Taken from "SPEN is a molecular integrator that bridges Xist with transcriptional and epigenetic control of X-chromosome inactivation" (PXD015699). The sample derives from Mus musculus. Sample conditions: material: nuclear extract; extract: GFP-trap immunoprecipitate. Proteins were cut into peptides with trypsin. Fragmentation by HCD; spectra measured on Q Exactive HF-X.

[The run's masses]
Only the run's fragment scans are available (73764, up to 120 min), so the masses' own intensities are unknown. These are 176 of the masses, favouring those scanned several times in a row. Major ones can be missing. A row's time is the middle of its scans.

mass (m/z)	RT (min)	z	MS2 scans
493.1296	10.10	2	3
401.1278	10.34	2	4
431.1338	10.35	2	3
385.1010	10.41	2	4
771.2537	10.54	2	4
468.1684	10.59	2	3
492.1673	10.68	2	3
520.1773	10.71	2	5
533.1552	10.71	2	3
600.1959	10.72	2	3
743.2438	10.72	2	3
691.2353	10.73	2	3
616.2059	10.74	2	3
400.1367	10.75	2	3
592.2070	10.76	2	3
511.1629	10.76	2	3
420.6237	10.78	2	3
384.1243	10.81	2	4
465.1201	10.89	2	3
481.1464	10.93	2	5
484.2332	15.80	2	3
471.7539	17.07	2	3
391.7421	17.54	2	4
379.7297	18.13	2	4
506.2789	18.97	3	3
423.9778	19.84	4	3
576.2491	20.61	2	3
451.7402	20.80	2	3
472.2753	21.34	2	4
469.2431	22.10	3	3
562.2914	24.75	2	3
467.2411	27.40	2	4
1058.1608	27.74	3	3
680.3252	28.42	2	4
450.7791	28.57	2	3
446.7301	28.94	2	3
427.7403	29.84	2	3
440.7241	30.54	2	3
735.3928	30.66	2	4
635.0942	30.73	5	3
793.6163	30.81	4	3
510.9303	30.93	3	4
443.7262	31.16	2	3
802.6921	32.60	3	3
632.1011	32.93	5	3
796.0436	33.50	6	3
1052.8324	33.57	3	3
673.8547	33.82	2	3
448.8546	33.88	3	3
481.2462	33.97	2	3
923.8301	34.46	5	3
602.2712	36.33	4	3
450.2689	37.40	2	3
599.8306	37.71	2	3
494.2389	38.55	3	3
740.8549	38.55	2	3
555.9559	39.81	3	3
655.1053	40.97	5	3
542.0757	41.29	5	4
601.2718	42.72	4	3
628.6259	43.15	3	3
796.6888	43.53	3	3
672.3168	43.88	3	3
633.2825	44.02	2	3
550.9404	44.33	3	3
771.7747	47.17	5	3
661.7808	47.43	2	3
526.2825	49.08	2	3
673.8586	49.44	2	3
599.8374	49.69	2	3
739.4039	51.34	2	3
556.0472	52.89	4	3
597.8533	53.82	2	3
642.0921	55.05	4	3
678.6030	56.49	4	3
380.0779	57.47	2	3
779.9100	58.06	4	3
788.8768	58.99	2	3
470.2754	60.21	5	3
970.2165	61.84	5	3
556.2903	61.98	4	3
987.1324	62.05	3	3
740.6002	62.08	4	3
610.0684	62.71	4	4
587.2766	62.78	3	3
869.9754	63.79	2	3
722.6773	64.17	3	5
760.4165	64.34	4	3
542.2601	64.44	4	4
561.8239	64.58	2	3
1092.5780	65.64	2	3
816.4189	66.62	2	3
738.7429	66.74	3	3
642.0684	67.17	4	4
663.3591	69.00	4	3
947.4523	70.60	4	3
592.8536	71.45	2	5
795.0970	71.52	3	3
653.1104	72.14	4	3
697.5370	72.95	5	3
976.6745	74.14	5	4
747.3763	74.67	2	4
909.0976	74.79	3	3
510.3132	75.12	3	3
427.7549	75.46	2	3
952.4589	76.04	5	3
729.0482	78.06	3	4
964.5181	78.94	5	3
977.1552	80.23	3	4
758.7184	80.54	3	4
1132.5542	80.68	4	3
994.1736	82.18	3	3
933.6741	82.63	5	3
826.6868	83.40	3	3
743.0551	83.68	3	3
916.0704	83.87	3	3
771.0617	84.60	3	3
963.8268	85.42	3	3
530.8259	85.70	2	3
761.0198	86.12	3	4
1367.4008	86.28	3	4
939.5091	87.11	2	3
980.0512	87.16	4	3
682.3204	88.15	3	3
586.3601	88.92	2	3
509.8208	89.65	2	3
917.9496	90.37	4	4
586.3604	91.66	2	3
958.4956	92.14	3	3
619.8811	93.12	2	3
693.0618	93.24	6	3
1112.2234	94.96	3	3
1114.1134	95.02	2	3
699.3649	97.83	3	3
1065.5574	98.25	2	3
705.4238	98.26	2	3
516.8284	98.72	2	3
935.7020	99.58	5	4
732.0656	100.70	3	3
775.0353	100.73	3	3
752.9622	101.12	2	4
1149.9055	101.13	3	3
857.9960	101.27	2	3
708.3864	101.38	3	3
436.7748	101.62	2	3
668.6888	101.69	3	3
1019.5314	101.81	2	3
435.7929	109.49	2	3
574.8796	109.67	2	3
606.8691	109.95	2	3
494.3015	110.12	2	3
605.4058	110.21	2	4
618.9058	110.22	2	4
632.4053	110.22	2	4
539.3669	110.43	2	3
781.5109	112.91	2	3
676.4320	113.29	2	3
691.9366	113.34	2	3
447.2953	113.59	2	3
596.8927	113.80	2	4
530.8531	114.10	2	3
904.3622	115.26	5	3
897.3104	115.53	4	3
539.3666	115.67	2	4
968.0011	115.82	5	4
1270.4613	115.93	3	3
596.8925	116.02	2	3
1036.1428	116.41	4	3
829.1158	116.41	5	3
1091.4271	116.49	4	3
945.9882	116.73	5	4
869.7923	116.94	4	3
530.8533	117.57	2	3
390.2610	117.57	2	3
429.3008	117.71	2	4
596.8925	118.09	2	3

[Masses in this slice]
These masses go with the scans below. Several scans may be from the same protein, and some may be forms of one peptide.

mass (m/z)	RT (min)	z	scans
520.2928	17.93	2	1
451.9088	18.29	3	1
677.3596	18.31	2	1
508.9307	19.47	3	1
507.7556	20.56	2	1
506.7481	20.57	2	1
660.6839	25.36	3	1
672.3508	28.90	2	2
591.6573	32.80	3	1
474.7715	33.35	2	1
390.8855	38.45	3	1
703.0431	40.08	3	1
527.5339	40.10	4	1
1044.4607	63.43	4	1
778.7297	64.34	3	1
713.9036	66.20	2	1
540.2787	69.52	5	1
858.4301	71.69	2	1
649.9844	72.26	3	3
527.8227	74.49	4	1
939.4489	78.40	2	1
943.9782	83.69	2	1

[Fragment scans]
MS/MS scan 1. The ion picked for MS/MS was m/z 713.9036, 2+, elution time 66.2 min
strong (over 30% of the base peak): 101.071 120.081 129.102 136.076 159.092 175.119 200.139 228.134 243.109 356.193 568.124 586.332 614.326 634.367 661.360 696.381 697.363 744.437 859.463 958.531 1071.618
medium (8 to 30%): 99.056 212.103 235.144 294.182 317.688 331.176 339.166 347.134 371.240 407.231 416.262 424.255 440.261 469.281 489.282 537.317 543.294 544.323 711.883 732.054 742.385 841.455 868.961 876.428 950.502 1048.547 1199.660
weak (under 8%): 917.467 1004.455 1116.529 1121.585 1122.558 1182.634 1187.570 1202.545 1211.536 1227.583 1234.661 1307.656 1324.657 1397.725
ID: LNQLVDSLQQLR
Conf.: almost certain
Identified fragments:
- 175.119: y1
- 416.262: y3
- 544.323: y4
- 744.437: y6
- 859.463: y7
- 958.531: y8
- 1071.618: y9
- 228.134: b2
- 356.193: b3
- 469.281: b4
- 841.455: y7-H2O
- 339.166: b3-NH3
- 1121.585: b10-H2O
- 200.139: a2
- 101.071: imm(Q)

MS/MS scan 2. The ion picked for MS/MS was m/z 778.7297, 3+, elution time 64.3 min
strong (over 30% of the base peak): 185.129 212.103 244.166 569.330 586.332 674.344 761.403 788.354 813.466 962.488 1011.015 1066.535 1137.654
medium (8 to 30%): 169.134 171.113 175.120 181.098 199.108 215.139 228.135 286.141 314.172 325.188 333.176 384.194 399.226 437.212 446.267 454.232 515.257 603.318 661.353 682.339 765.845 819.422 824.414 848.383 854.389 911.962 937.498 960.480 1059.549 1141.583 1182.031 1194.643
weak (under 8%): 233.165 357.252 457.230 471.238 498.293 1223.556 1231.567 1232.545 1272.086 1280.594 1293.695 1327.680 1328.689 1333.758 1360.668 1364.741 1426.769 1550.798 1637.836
ID: ALEPTGQSGEAVKELYSQLGEK
Conf.: almost certain
Identified fragments:
- 333.176: y3
- 446.267: y4
- 661.353: y6
- 824.414: y7
- 937.498: y8
- 1066.535: y9
- 1194.643: y10
- 1293.695: y11
- 1364.741: y12
- 1550.798: y14
- 1637.836: y15
- 819.422: y15²⁺
- 911.962: y17²⁺
- 962.488: y18²⁺
- 1011.015: y19²⁺
- 674.344: y19³⁺
- 185.129: b2
- 314.172: b3

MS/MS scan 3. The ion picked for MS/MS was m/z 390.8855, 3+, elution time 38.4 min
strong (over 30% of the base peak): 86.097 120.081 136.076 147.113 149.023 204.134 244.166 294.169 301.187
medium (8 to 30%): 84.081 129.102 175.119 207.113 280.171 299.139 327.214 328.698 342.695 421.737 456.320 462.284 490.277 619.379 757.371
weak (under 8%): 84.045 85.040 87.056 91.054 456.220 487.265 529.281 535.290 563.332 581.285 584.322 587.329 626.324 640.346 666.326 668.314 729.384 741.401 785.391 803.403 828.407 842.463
ID: LGRYPPWPGK
Conf.: almost certain
Identified fragments:
- 147.113: y1
- 204.134: y2
- 301.187: y3
- 487.265: y4
- 584.322: y5
- 529.281: y9²⁺
- 327.214: b3
- 490.277: b4
- 587.329: b5
- 294.169: b5²⁺
- 342.695: b6²⁺
- 129.102: y1-H2O
- 462.284: a4
- 84.081: imm(K-NH3)
- 86.097: imm(L/I)
- 136.076: imm(Y)

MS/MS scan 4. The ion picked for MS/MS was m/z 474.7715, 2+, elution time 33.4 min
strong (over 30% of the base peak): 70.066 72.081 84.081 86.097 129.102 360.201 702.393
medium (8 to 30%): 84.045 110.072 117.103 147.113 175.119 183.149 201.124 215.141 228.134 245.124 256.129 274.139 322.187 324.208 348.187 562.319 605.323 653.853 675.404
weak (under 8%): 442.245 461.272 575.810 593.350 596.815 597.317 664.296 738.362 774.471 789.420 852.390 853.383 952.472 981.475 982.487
ID: SSVLTISNK
Conf.: almost certain
Identified fragments:
- 147.113: y1
- 348.187: y3
- 461.272: y4
- 562.319: y5
- 675.404: y6
- 774.471: y7
- 274.139: b3
- 129.102: y1-H2O
- 256.129: b3-H2O
- 72.081: imm(V)
- 84.081: imm(K-NH3)
- 86.097: imm(L/I)

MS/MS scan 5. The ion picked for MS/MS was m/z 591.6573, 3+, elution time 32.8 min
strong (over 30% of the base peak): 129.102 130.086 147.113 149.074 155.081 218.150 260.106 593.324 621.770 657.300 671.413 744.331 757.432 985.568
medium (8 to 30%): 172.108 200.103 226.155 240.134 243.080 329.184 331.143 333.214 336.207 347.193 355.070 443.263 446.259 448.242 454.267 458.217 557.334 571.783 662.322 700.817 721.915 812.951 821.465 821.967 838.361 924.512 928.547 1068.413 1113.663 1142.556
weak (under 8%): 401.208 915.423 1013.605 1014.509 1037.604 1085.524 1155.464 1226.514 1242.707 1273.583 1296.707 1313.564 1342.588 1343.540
ID: MQASIEKGGSLPKVEAK
Conf.: almost certain
Identified fragments:
- 147.113: y1
- 218.150: y2
- 347.193: y3
- 446.259: y4
- 671.413: y6
- 336.207: y6²⁺
- 928.547: y9
- 985.568: y10
- 1113.663: y11
- 557.334: y11²⁺
- 1242.707: y12
- 721.915: y14²⁺
- 757.432: y15²⁺
- 821.465: y16²⁺
- 260.106: b2
- 331.143: b3
- 129.102: y1-H2O
- 130.086: y1-NH3
- 329.184: y3-H2O
- 812.951: y16-NH3²⁺
- 243.080: b2-NH3
- 1085.524: b11-NH3
- 172.108: int QA-CO
- 200.103: int QA
- 226.155: int PK
- 454.267: int PKVE
- 821.967: y16²⁺+i

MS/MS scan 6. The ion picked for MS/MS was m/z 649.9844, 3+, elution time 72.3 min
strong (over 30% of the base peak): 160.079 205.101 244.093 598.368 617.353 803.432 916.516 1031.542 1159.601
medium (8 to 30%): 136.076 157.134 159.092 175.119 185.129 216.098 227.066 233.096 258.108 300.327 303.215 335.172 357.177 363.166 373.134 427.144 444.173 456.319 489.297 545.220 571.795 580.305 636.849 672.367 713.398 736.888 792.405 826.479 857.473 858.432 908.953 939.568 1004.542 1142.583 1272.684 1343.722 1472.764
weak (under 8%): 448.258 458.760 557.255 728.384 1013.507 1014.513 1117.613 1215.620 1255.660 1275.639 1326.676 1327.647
ID: MTDQEAIQDLWQWRK
Conf.: almost certain
Identified fragments:
- 303.215: y2
- 489.297: y3
- 617.353: y4
- 803.432: y5
- 916.516: y6
- 458.760: y6²⁺
- 1031.542: y7
- 1159.601: y8
- 580.305: y8²⁺
- 1272.684: y9
- 636.849: y9²⁺
- 1343.722: y10
- 672.367: y10²⁺
- 1472.764: y11
- 736.888: y11²⁺
- 858.432: y13²⁺
- 908.953: y14²⁺
- 233.096: b2
- 1014.513: y7-NH3
- 1142.583: y8-NH3
- 571.795: y8-NH3²⁺
- 1255.660: y9-NH3
- 792.405: y12-NH3²⁺
- 205.101: a2
- 157.134: int AI-CO
- 185.129: int AI
- 216.098: int DQ-CO
- 244.093: int DQ
- 258.108: int QE
- 357.177: int IQD
- 373.134: int DQE
- 444.173: int DQEA
- 159.092: imm(W)

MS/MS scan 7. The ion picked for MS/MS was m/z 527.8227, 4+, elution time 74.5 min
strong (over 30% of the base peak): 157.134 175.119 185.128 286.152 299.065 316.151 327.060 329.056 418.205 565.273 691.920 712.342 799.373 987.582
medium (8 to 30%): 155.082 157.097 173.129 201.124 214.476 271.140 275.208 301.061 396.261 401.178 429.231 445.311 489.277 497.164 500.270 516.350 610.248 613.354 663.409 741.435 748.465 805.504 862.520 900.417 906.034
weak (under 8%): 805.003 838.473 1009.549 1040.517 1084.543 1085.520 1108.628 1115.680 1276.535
ID: LALSDLLGPLKPSSSLAAVKK
Conf.: almost certain
Identified fragments:
- 275.208: y2
- 445.311: y4
- 516.350: y5
- 987.582: y10
- 1115.680: y11
- 663.409: y13²⁺
- 691.920: y14²⁺
- 748.465: y15²⁺
- 805.003: y16²⁺
- 862.520: y17²⁺
- 906.034: y18²⁺
- 185.128: b2
- 500.270: b5
- 613.354: b6
- 157.134: a2
- 316.151: int LSD
- 396.261: int GPLK
- 429.231: int LSDL
- 805.504: y16²⁺+i

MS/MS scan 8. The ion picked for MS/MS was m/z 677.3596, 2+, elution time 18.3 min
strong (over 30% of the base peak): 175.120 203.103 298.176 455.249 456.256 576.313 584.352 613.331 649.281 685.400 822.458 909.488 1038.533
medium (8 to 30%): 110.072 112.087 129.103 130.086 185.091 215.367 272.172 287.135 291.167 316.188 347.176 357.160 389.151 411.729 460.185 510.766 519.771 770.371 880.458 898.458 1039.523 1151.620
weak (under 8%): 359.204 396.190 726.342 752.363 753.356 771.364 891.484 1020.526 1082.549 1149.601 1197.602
ID: TTIESHTKPSPR
Conf.: almost certain
Identified fragments:
- 175.120: y1
- 272.172: y2
- 359.204: y3
- 456.256: y4
- 584.352: y5
- 685.400: y6
- 822.458: y7
- 411.729: y7²⁺
- 909.488: y8
- 455.249: y8²⁺
- 1038.533: y9
- 519.771: y9²⁺
- 1151.620: y10
- 576.313: y10²⁺
- 203.103: b2
- 316.188: b3
- 770.371: b7
- 898.458: b8
- 1082.549: b10
- 891.484: y8-H2O
- 1020.526: y9-H2O
- 510.766: y9-H2O²⁺
- 185.091: b2-H2O
- 298.176: b3-H2O
- 752.363: b7-H2O
- 880.458: b8-H2O
- 110.072: imm(H)
- 112.087: imm(R-NH3)

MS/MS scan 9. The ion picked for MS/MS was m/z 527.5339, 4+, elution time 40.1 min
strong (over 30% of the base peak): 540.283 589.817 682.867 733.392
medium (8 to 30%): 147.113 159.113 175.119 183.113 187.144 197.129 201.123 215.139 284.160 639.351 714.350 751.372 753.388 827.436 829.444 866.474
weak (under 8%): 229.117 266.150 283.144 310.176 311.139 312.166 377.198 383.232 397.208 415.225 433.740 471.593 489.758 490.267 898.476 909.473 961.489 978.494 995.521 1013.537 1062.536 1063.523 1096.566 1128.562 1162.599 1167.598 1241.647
ID: LDSQRGAVIATELKNNSYK
Conf.: almost certain
Identified fragments:
- 147.113: y1
- 310.176: y2
- 397.208: y3
- 753.388: y6
- 377.198: y6²⁺
- 866.474: y7
- 433.740: y7²⁺
- 995.521: y8
- 1096.566: y9
- 1167.598: y10
- 229.117: b2
- 827.436: b8
- 1241.647: b12
- 978.494: y8-NH3
- 201.123: a2

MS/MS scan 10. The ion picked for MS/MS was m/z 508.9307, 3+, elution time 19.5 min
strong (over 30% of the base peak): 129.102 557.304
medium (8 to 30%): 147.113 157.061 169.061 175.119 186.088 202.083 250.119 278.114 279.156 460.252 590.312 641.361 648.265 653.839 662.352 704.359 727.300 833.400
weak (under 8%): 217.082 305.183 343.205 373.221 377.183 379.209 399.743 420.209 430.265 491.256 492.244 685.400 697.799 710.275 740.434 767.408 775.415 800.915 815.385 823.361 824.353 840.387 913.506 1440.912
ID: SNQN[-17.0265]GKDLKPSTPR
Conf.: about even
Could also be: SNQ[-17.0265]NGKDLKPSTPR - less likely
The fragments leave the site open.
Identified fragments (top candidate):
- 175.119: y1
- 373.221: y3
- 460.252: y4
- 557.304: y5
- 279.156: y5²⁺
- 685.400: y6
- 343.205: y6²⁺
- 399.743: y7²⁺
- 913.506: y8
- 662.352: y12²⁺
- 202.083: b2
- 727.300: b7
- 840.387: b8
- 653.839: y12-NH3²⁺
- 710.275: b7-NH3
- 823.361: b8-NH3

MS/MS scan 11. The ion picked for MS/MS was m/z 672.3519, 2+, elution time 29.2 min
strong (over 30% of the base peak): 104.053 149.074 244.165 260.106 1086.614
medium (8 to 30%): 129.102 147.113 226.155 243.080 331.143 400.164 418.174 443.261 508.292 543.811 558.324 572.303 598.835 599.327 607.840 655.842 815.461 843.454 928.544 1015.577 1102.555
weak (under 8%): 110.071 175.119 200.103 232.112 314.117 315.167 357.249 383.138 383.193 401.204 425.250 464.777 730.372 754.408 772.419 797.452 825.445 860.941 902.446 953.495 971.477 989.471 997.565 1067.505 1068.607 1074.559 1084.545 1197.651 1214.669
ID: not identified

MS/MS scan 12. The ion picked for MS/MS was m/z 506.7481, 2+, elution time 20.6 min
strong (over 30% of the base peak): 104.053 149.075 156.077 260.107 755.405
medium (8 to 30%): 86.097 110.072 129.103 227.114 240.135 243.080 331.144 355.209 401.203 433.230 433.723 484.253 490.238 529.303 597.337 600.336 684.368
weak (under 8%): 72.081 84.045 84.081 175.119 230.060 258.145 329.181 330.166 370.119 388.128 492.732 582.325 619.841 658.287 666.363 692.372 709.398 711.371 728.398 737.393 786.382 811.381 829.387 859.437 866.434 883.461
ID: no confident match

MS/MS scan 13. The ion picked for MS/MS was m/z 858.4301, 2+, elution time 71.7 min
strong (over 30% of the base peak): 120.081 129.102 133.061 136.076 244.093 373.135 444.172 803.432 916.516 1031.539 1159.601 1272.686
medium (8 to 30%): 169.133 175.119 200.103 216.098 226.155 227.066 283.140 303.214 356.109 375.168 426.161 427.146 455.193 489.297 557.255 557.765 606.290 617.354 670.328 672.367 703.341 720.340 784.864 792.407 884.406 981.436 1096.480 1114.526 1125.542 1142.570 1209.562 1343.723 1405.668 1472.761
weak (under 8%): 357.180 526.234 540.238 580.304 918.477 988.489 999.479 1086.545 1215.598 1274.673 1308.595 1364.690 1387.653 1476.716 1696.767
Relative to scan 6, this peptide measures about 232.09 Da lighter. The peaks in common include that scan's y6, y7, y8, y8²⁺, y9, y10, y10²⁺ and y11.
ID: DQEAIQDLWQWRK
Conf.: almost certain
Identified fragments:
- 303.214: y2
- 489.297: y3
- 617.354: y4
- 803.432: y5
- 916.516: y6
- 1031.539: y7
- 1159.601: y8
- 580.304: y8²⁺
- 1272.686: y9
- 1343.723: y10
- 672.367: y10²⁺
- 1472.761: y11
- 244.093: b2
- 373.135: b3
- 444.172: b4
- 557.255: b5
- 129.102: y1-H2O
- 1142.570: y8-NH3
- 792.407: y12-NH3²⁺
- 227.066: b2-NH3
- 356.109: b3-NH3
- 426.161: b4-H2O
- 427.146: b4-NH3
- 1209.562: b10-H2O
- 216.098: a2
- 357.180: int IQD

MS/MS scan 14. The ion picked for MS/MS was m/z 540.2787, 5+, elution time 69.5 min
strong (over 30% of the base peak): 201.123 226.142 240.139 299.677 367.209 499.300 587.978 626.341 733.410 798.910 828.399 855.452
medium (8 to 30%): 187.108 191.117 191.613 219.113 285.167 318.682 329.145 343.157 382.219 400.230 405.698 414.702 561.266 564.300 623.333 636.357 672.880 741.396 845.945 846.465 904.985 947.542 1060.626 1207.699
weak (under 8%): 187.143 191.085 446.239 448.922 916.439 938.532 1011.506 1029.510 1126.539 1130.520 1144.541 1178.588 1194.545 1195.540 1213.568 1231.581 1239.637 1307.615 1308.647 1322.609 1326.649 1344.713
ID: FAVQDVNDVLDLEWDRHLEQKK
Conf.: highly likely
Identified fragments:
- 741.396: y11²⁺
- 798.910: y12²⁺
- 855.452: y13²⁺
- 904.985: y14²⁺
- 219.113: b2
- 446.239: b4
- 561.266: b5
- 191.117: a2

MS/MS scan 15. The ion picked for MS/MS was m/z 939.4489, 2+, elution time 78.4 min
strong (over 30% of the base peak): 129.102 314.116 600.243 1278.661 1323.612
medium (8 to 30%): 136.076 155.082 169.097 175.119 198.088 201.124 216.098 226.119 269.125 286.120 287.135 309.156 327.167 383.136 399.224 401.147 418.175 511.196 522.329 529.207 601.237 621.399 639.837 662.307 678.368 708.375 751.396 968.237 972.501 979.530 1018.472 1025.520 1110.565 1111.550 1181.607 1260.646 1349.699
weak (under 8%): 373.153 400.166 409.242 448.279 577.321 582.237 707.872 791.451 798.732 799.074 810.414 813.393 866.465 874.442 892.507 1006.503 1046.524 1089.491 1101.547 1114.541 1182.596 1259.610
ID: [-17.0265]-QMASQAPAMSTLTESTLK
Conf.: almost certain
Identified fragments:
- 448.279: y4
- 577.321: y5
- 678.368: y6
- 791.451: y7
- 892.507: y8
- 979.530: y9
- 1110.565: y10
- 1181.607: y11
- 1278.661: y12
- 639.837: y12²⁺
- 1349.699: y13
- 314.116: b3
- 401.147: b4
- 529.207: b5
- 600.243: b6
- 129.102: y1-H2O
- 1260.646: y12-H2O
- 383.136: b4-H2O
- 511.196: b5-H2O
- 582.237: b6-H2O
- 286.120: a3
- 373.153: a4
- 169.097: int AP
- 198.088: int SQ-H2O
- 216.098: int SQ
- 269.125: int ASQ-H2O
- 287.135: int ASQ
- 418.175: int MASQ

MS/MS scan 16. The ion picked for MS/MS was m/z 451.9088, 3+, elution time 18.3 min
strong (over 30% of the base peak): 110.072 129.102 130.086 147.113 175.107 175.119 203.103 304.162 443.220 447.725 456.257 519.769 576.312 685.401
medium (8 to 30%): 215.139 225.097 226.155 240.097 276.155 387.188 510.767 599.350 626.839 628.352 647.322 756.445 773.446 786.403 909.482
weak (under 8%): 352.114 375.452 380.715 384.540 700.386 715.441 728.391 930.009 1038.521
The same neutral mass as scan 8, in a different charge state and at about the same time. The peaks in common include that scan's b2, y1, y4, y6, y8, y9, y9²⁺ and y10²⁺.
ID: TTIESHTKPSPR
Conf.: almost certain
Identified fragments:
- 175.119: y1
- 456.257: y4
- 685.401: y6
- 909.482: y8
- 1038.521: y9
- 519.769: y9²⁺
- 576.312: y10²⁺
- 626.839: y11²⁺
- 203.103: b2
- 510.767: y9-H2O²⁺
- 175.107: a2
- 215.139: int TI
- 225.097: int SH
- 226.155: int KP
- 110.072: imm(H)

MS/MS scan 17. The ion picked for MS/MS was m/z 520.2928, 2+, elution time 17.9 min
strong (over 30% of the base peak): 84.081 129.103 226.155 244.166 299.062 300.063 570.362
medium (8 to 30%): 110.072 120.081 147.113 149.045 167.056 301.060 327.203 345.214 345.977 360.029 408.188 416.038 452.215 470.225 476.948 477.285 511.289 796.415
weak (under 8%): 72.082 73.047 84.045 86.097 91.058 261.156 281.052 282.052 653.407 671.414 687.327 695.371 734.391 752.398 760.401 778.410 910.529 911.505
ID: [-17.0265]-QEKTPKTPK
Conf.: almost certain
Identified fragments:
- 147.113: y1
- 244.166: y2
- 345.214: y3
- 570.362: y5
- 671.414: y6
- 470.225: b4
- 695.371: b6
- 796.415: b7
- 129.103: y1-H2O
- 226.155: y2-H2O
- 327.203: y3-H2O
- 910.529: y8-H2O
- 452.215: b4-H2O
- 778.410: b7-H2O
- 84.045: a1
- 511.289: parent-H2O²⁺
- 84.081: imm(K-NH3)

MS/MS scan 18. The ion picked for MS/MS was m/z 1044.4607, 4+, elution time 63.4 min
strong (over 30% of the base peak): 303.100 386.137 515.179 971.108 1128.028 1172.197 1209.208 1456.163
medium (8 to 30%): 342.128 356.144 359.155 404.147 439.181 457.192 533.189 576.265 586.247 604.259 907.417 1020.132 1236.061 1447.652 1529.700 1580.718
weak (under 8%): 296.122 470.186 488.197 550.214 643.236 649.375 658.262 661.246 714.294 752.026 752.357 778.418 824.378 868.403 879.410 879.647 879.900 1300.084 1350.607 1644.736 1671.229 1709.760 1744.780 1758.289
ID: no peptide assigned

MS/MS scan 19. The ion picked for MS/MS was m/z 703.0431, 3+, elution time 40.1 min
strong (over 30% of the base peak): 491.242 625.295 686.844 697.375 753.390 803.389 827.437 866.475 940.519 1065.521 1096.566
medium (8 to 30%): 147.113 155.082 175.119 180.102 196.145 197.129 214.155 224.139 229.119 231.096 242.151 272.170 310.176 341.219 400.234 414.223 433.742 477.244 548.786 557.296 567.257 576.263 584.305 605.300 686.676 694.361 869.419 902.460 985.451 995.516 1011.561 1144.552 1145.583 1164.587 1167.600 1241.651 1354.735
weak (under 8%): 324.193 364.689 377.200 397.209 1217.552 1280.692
Same neutral mass as scan 9, at another charge and at about the same time. Recurring here: that scan's y3, y6, y6²⁺, y7, y7²⁺, y8, y9 and y10.
ID: LDSQRGAVIATELKNNSYK
Conf.: almost certain
Identified fragments:
- 147.113: y1
- 310.176: y2
- 397.209: y3
- 625.295: y5
- 753.390: y6
- 377.200: y6²⁺
- 866.475: y7
- 433.742: y7²⁺
- 995.516: y8
- 1096.566: y9
- 548.786: y9²⁺
- 1167.600: y10
- 584.305: y10²⁺
- 1280.692: y11
- 229.119: b2
- 364.689: b7²⁺
- 827.437: b8
- 414.223: b8²⁺
- 940.519: b9
- 1011.561: b10
- 1241.651: b12
- 1354.735: b13
- 697.375: parent-NH3³⁺
- 231.096: int TE
- 341.219: int GAVI

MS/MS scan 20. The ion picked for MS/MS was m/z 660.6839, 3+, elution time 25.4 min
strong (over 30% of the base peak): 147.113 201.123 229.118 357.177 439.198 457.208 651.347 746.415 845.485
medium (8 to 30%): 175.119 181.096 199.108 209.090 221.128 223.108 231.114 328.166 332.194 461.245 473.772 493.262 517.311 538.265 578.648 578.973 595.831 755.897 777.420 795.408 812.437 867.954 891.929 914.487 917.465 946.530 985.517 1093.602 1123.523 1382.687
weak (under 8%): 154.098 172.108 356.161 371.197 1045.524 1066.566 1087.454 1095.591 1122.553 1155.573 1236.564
ID: VEQLKPYHAHKEEMIK
Conf.: almost certain
Identified fragments:
- 147.113: y1
- 777.420: y6
- 914.487: y7
- 985.517: y8
- 493.262: y8²⁺
- 1382.687: y11
- 755.897: y12²⁺
- 812.437: y13²⁺
- 229.118: b2
- 357.177: b3
- 1066.566: b9
- 795.408: b13²⁺
- 917.465: b15²⁺
- 867.954: y14-NH3²⁺
- 201.123: a2

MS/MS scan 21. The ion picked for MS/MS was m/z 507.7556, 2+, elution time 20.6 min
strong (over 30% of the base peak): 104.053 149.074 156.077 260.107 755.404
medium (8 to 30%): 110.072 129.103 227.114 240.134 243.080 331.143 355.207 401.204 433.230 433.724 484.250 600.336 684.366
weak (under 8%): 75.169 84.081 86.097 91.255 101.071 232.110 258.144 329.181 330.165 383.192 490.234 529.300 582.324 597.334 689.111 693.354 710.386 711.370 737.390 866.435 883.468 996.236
ID: MQASIEKAH
Conf.: almost certain
Identified fragments:
- 156.077: y1
- 227.114: y2
- 355.207: y3
- 484.250: y4
- 597.334: y5
- 684.366: y6
- 755.404: y7
- 883.468: y8
- 260.107: b2
- 331.143: b3
- 737.390: y7-H2O
- 866.435: y8-NH3
- 433.230: y8-H2O²⁺
- 433.724: y8-NH3²⁺
- 243.080: b2-NH3
- 232.110: a2
- 240.134: int EK-H2O
- 258.144: int EK
- 329.181: int EKA
- 330.165: int SIE
- 401.204: int ASIE
- 84.081: imm(K-NH3)
- 86.097: imm(L/I)
- 101.071: imm(Q)
- 104.053: imm(M)
- 110.072: imm(H)

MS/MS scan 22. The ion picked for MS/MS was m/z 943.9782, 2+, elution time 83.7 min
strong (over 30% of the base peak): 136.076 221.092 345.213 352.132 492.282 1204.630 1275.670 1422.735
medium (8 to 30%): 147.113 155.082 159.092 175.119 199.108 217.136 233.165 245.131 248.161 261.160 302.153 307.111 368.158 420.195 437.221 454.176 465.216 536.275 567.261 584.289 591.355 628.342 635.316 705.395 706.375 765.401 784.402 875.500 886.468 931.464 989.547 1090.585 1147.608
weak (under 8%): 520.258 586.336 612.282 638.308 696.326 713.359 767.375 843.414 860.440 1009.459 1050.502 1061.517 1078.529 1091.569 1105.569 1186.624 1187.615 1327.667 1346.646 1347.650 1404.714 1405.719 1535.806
ID: YGMLFAGGTNGLNVFPTK
Conf.: almost certain
Identified fragments:
- 147.113: y1
- 248.161: y2
- 345.213: y3
- 492.282: y4
- 591.355: y5
- 705.395: y6
- 875.500: y8
- 989.547: y9
- 1090.585: y10
- 1147.608: y11
- 1204.630: y12
- 1275.670: y13
- 1422.735: y14
- 1535.806: y15
- 221.092: b2
- 352.132: b3
- 465.216: b4
- 612.282: b5
- 1186.624: y12-H2O
- 1187.615: y12-NH3
- 1404.714: y14-H2O
- 1405.719: y14-NH3
- 437.221: a4
- 584.289: a5
- 199.108: int PT
- 217.136: int ML-CO
- 233.165: int LF-CO
- 245.131: int ML
- 261.160: int LF
- 302.153: int GML
- 136.076: imm(Y)

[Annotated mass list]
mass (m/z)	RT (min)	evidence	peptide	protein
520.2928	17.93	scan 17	[-17.0265]-QEKTPKTPK	Npm1
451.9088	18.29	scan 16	TTIESHTKPSPR	Nup214
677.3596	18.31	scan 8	TTIESHTKPSPR	Nup214
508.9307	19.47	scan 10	SNQN[-17.0265]GKDLKPSTPR (only a guess)	Npm1, if the peptide is right
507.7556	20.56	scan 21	MQASIEKAH	a variant or close relative of Npm1
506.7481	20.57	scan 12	unlabelled	-
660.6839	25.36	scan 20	VEQLKPYHAHKEEMIK	Glyr1
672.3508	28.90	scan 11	unlabelled	-
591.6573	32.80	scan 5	MQASIEKGGSLPKVEAK	Npm1
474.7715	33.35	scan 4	SSVLTISNK	Nup214
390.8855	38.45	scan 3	LGRYPPWPGK	Glyr1
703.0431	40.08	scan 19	LDSQRGAVIATELKNNSYK	Eif3d
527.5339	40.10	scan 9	LDSQRGAVIATELKNNSYK	Eif3d
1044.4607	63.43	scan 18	unlabelled	-
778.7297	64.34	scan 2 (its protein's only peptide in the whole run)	ALEPTGQSGEAVKELYSQLGEK	Nelfb (rests on one peptide)
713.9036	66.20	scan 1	LNQLVDSLQQLR	Nup214
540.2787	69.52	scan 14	FAVQDVNDVLDLEWDRHLEQKK	Nup214
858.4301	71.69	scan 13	DQEAIQDLWQWRK	Npm1
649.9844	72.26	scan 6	MTDQEAIQDLWQWRK	Npm1
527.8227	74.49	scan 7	LALSDLLGPLKPSSSLAAVKK	Utp14a
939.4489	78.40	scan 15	[-17.0265]-QMASQAPAMSTLTESTLK	Nup214
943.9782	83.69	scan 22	YGMLFAGGTNGLNVFPTK	Nup214

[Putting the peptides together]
- Scans 1, 4, 8, 14, 15, 16 and 22: 6 peptides of Nuclear pore complex protein Nup214 (Nup214, Q80U93). These scans cover residues 39-65, 817-838, 869-880, 913-924 and 1106-1123 of its 2085 residues.
- Scans 3 and 20: 2 peptides of Cytokine-like nuclear factor N-PAC (Glyr1, Q922P9). These scans cover residues 16-25 and 57-72 of its 546 residues.
- Scans 5, 6, 13, 17 and 21: 5 peptides of Nucleophosmin (Npm1, Q61937) or of its close relatives. Scan 10 may belong here too.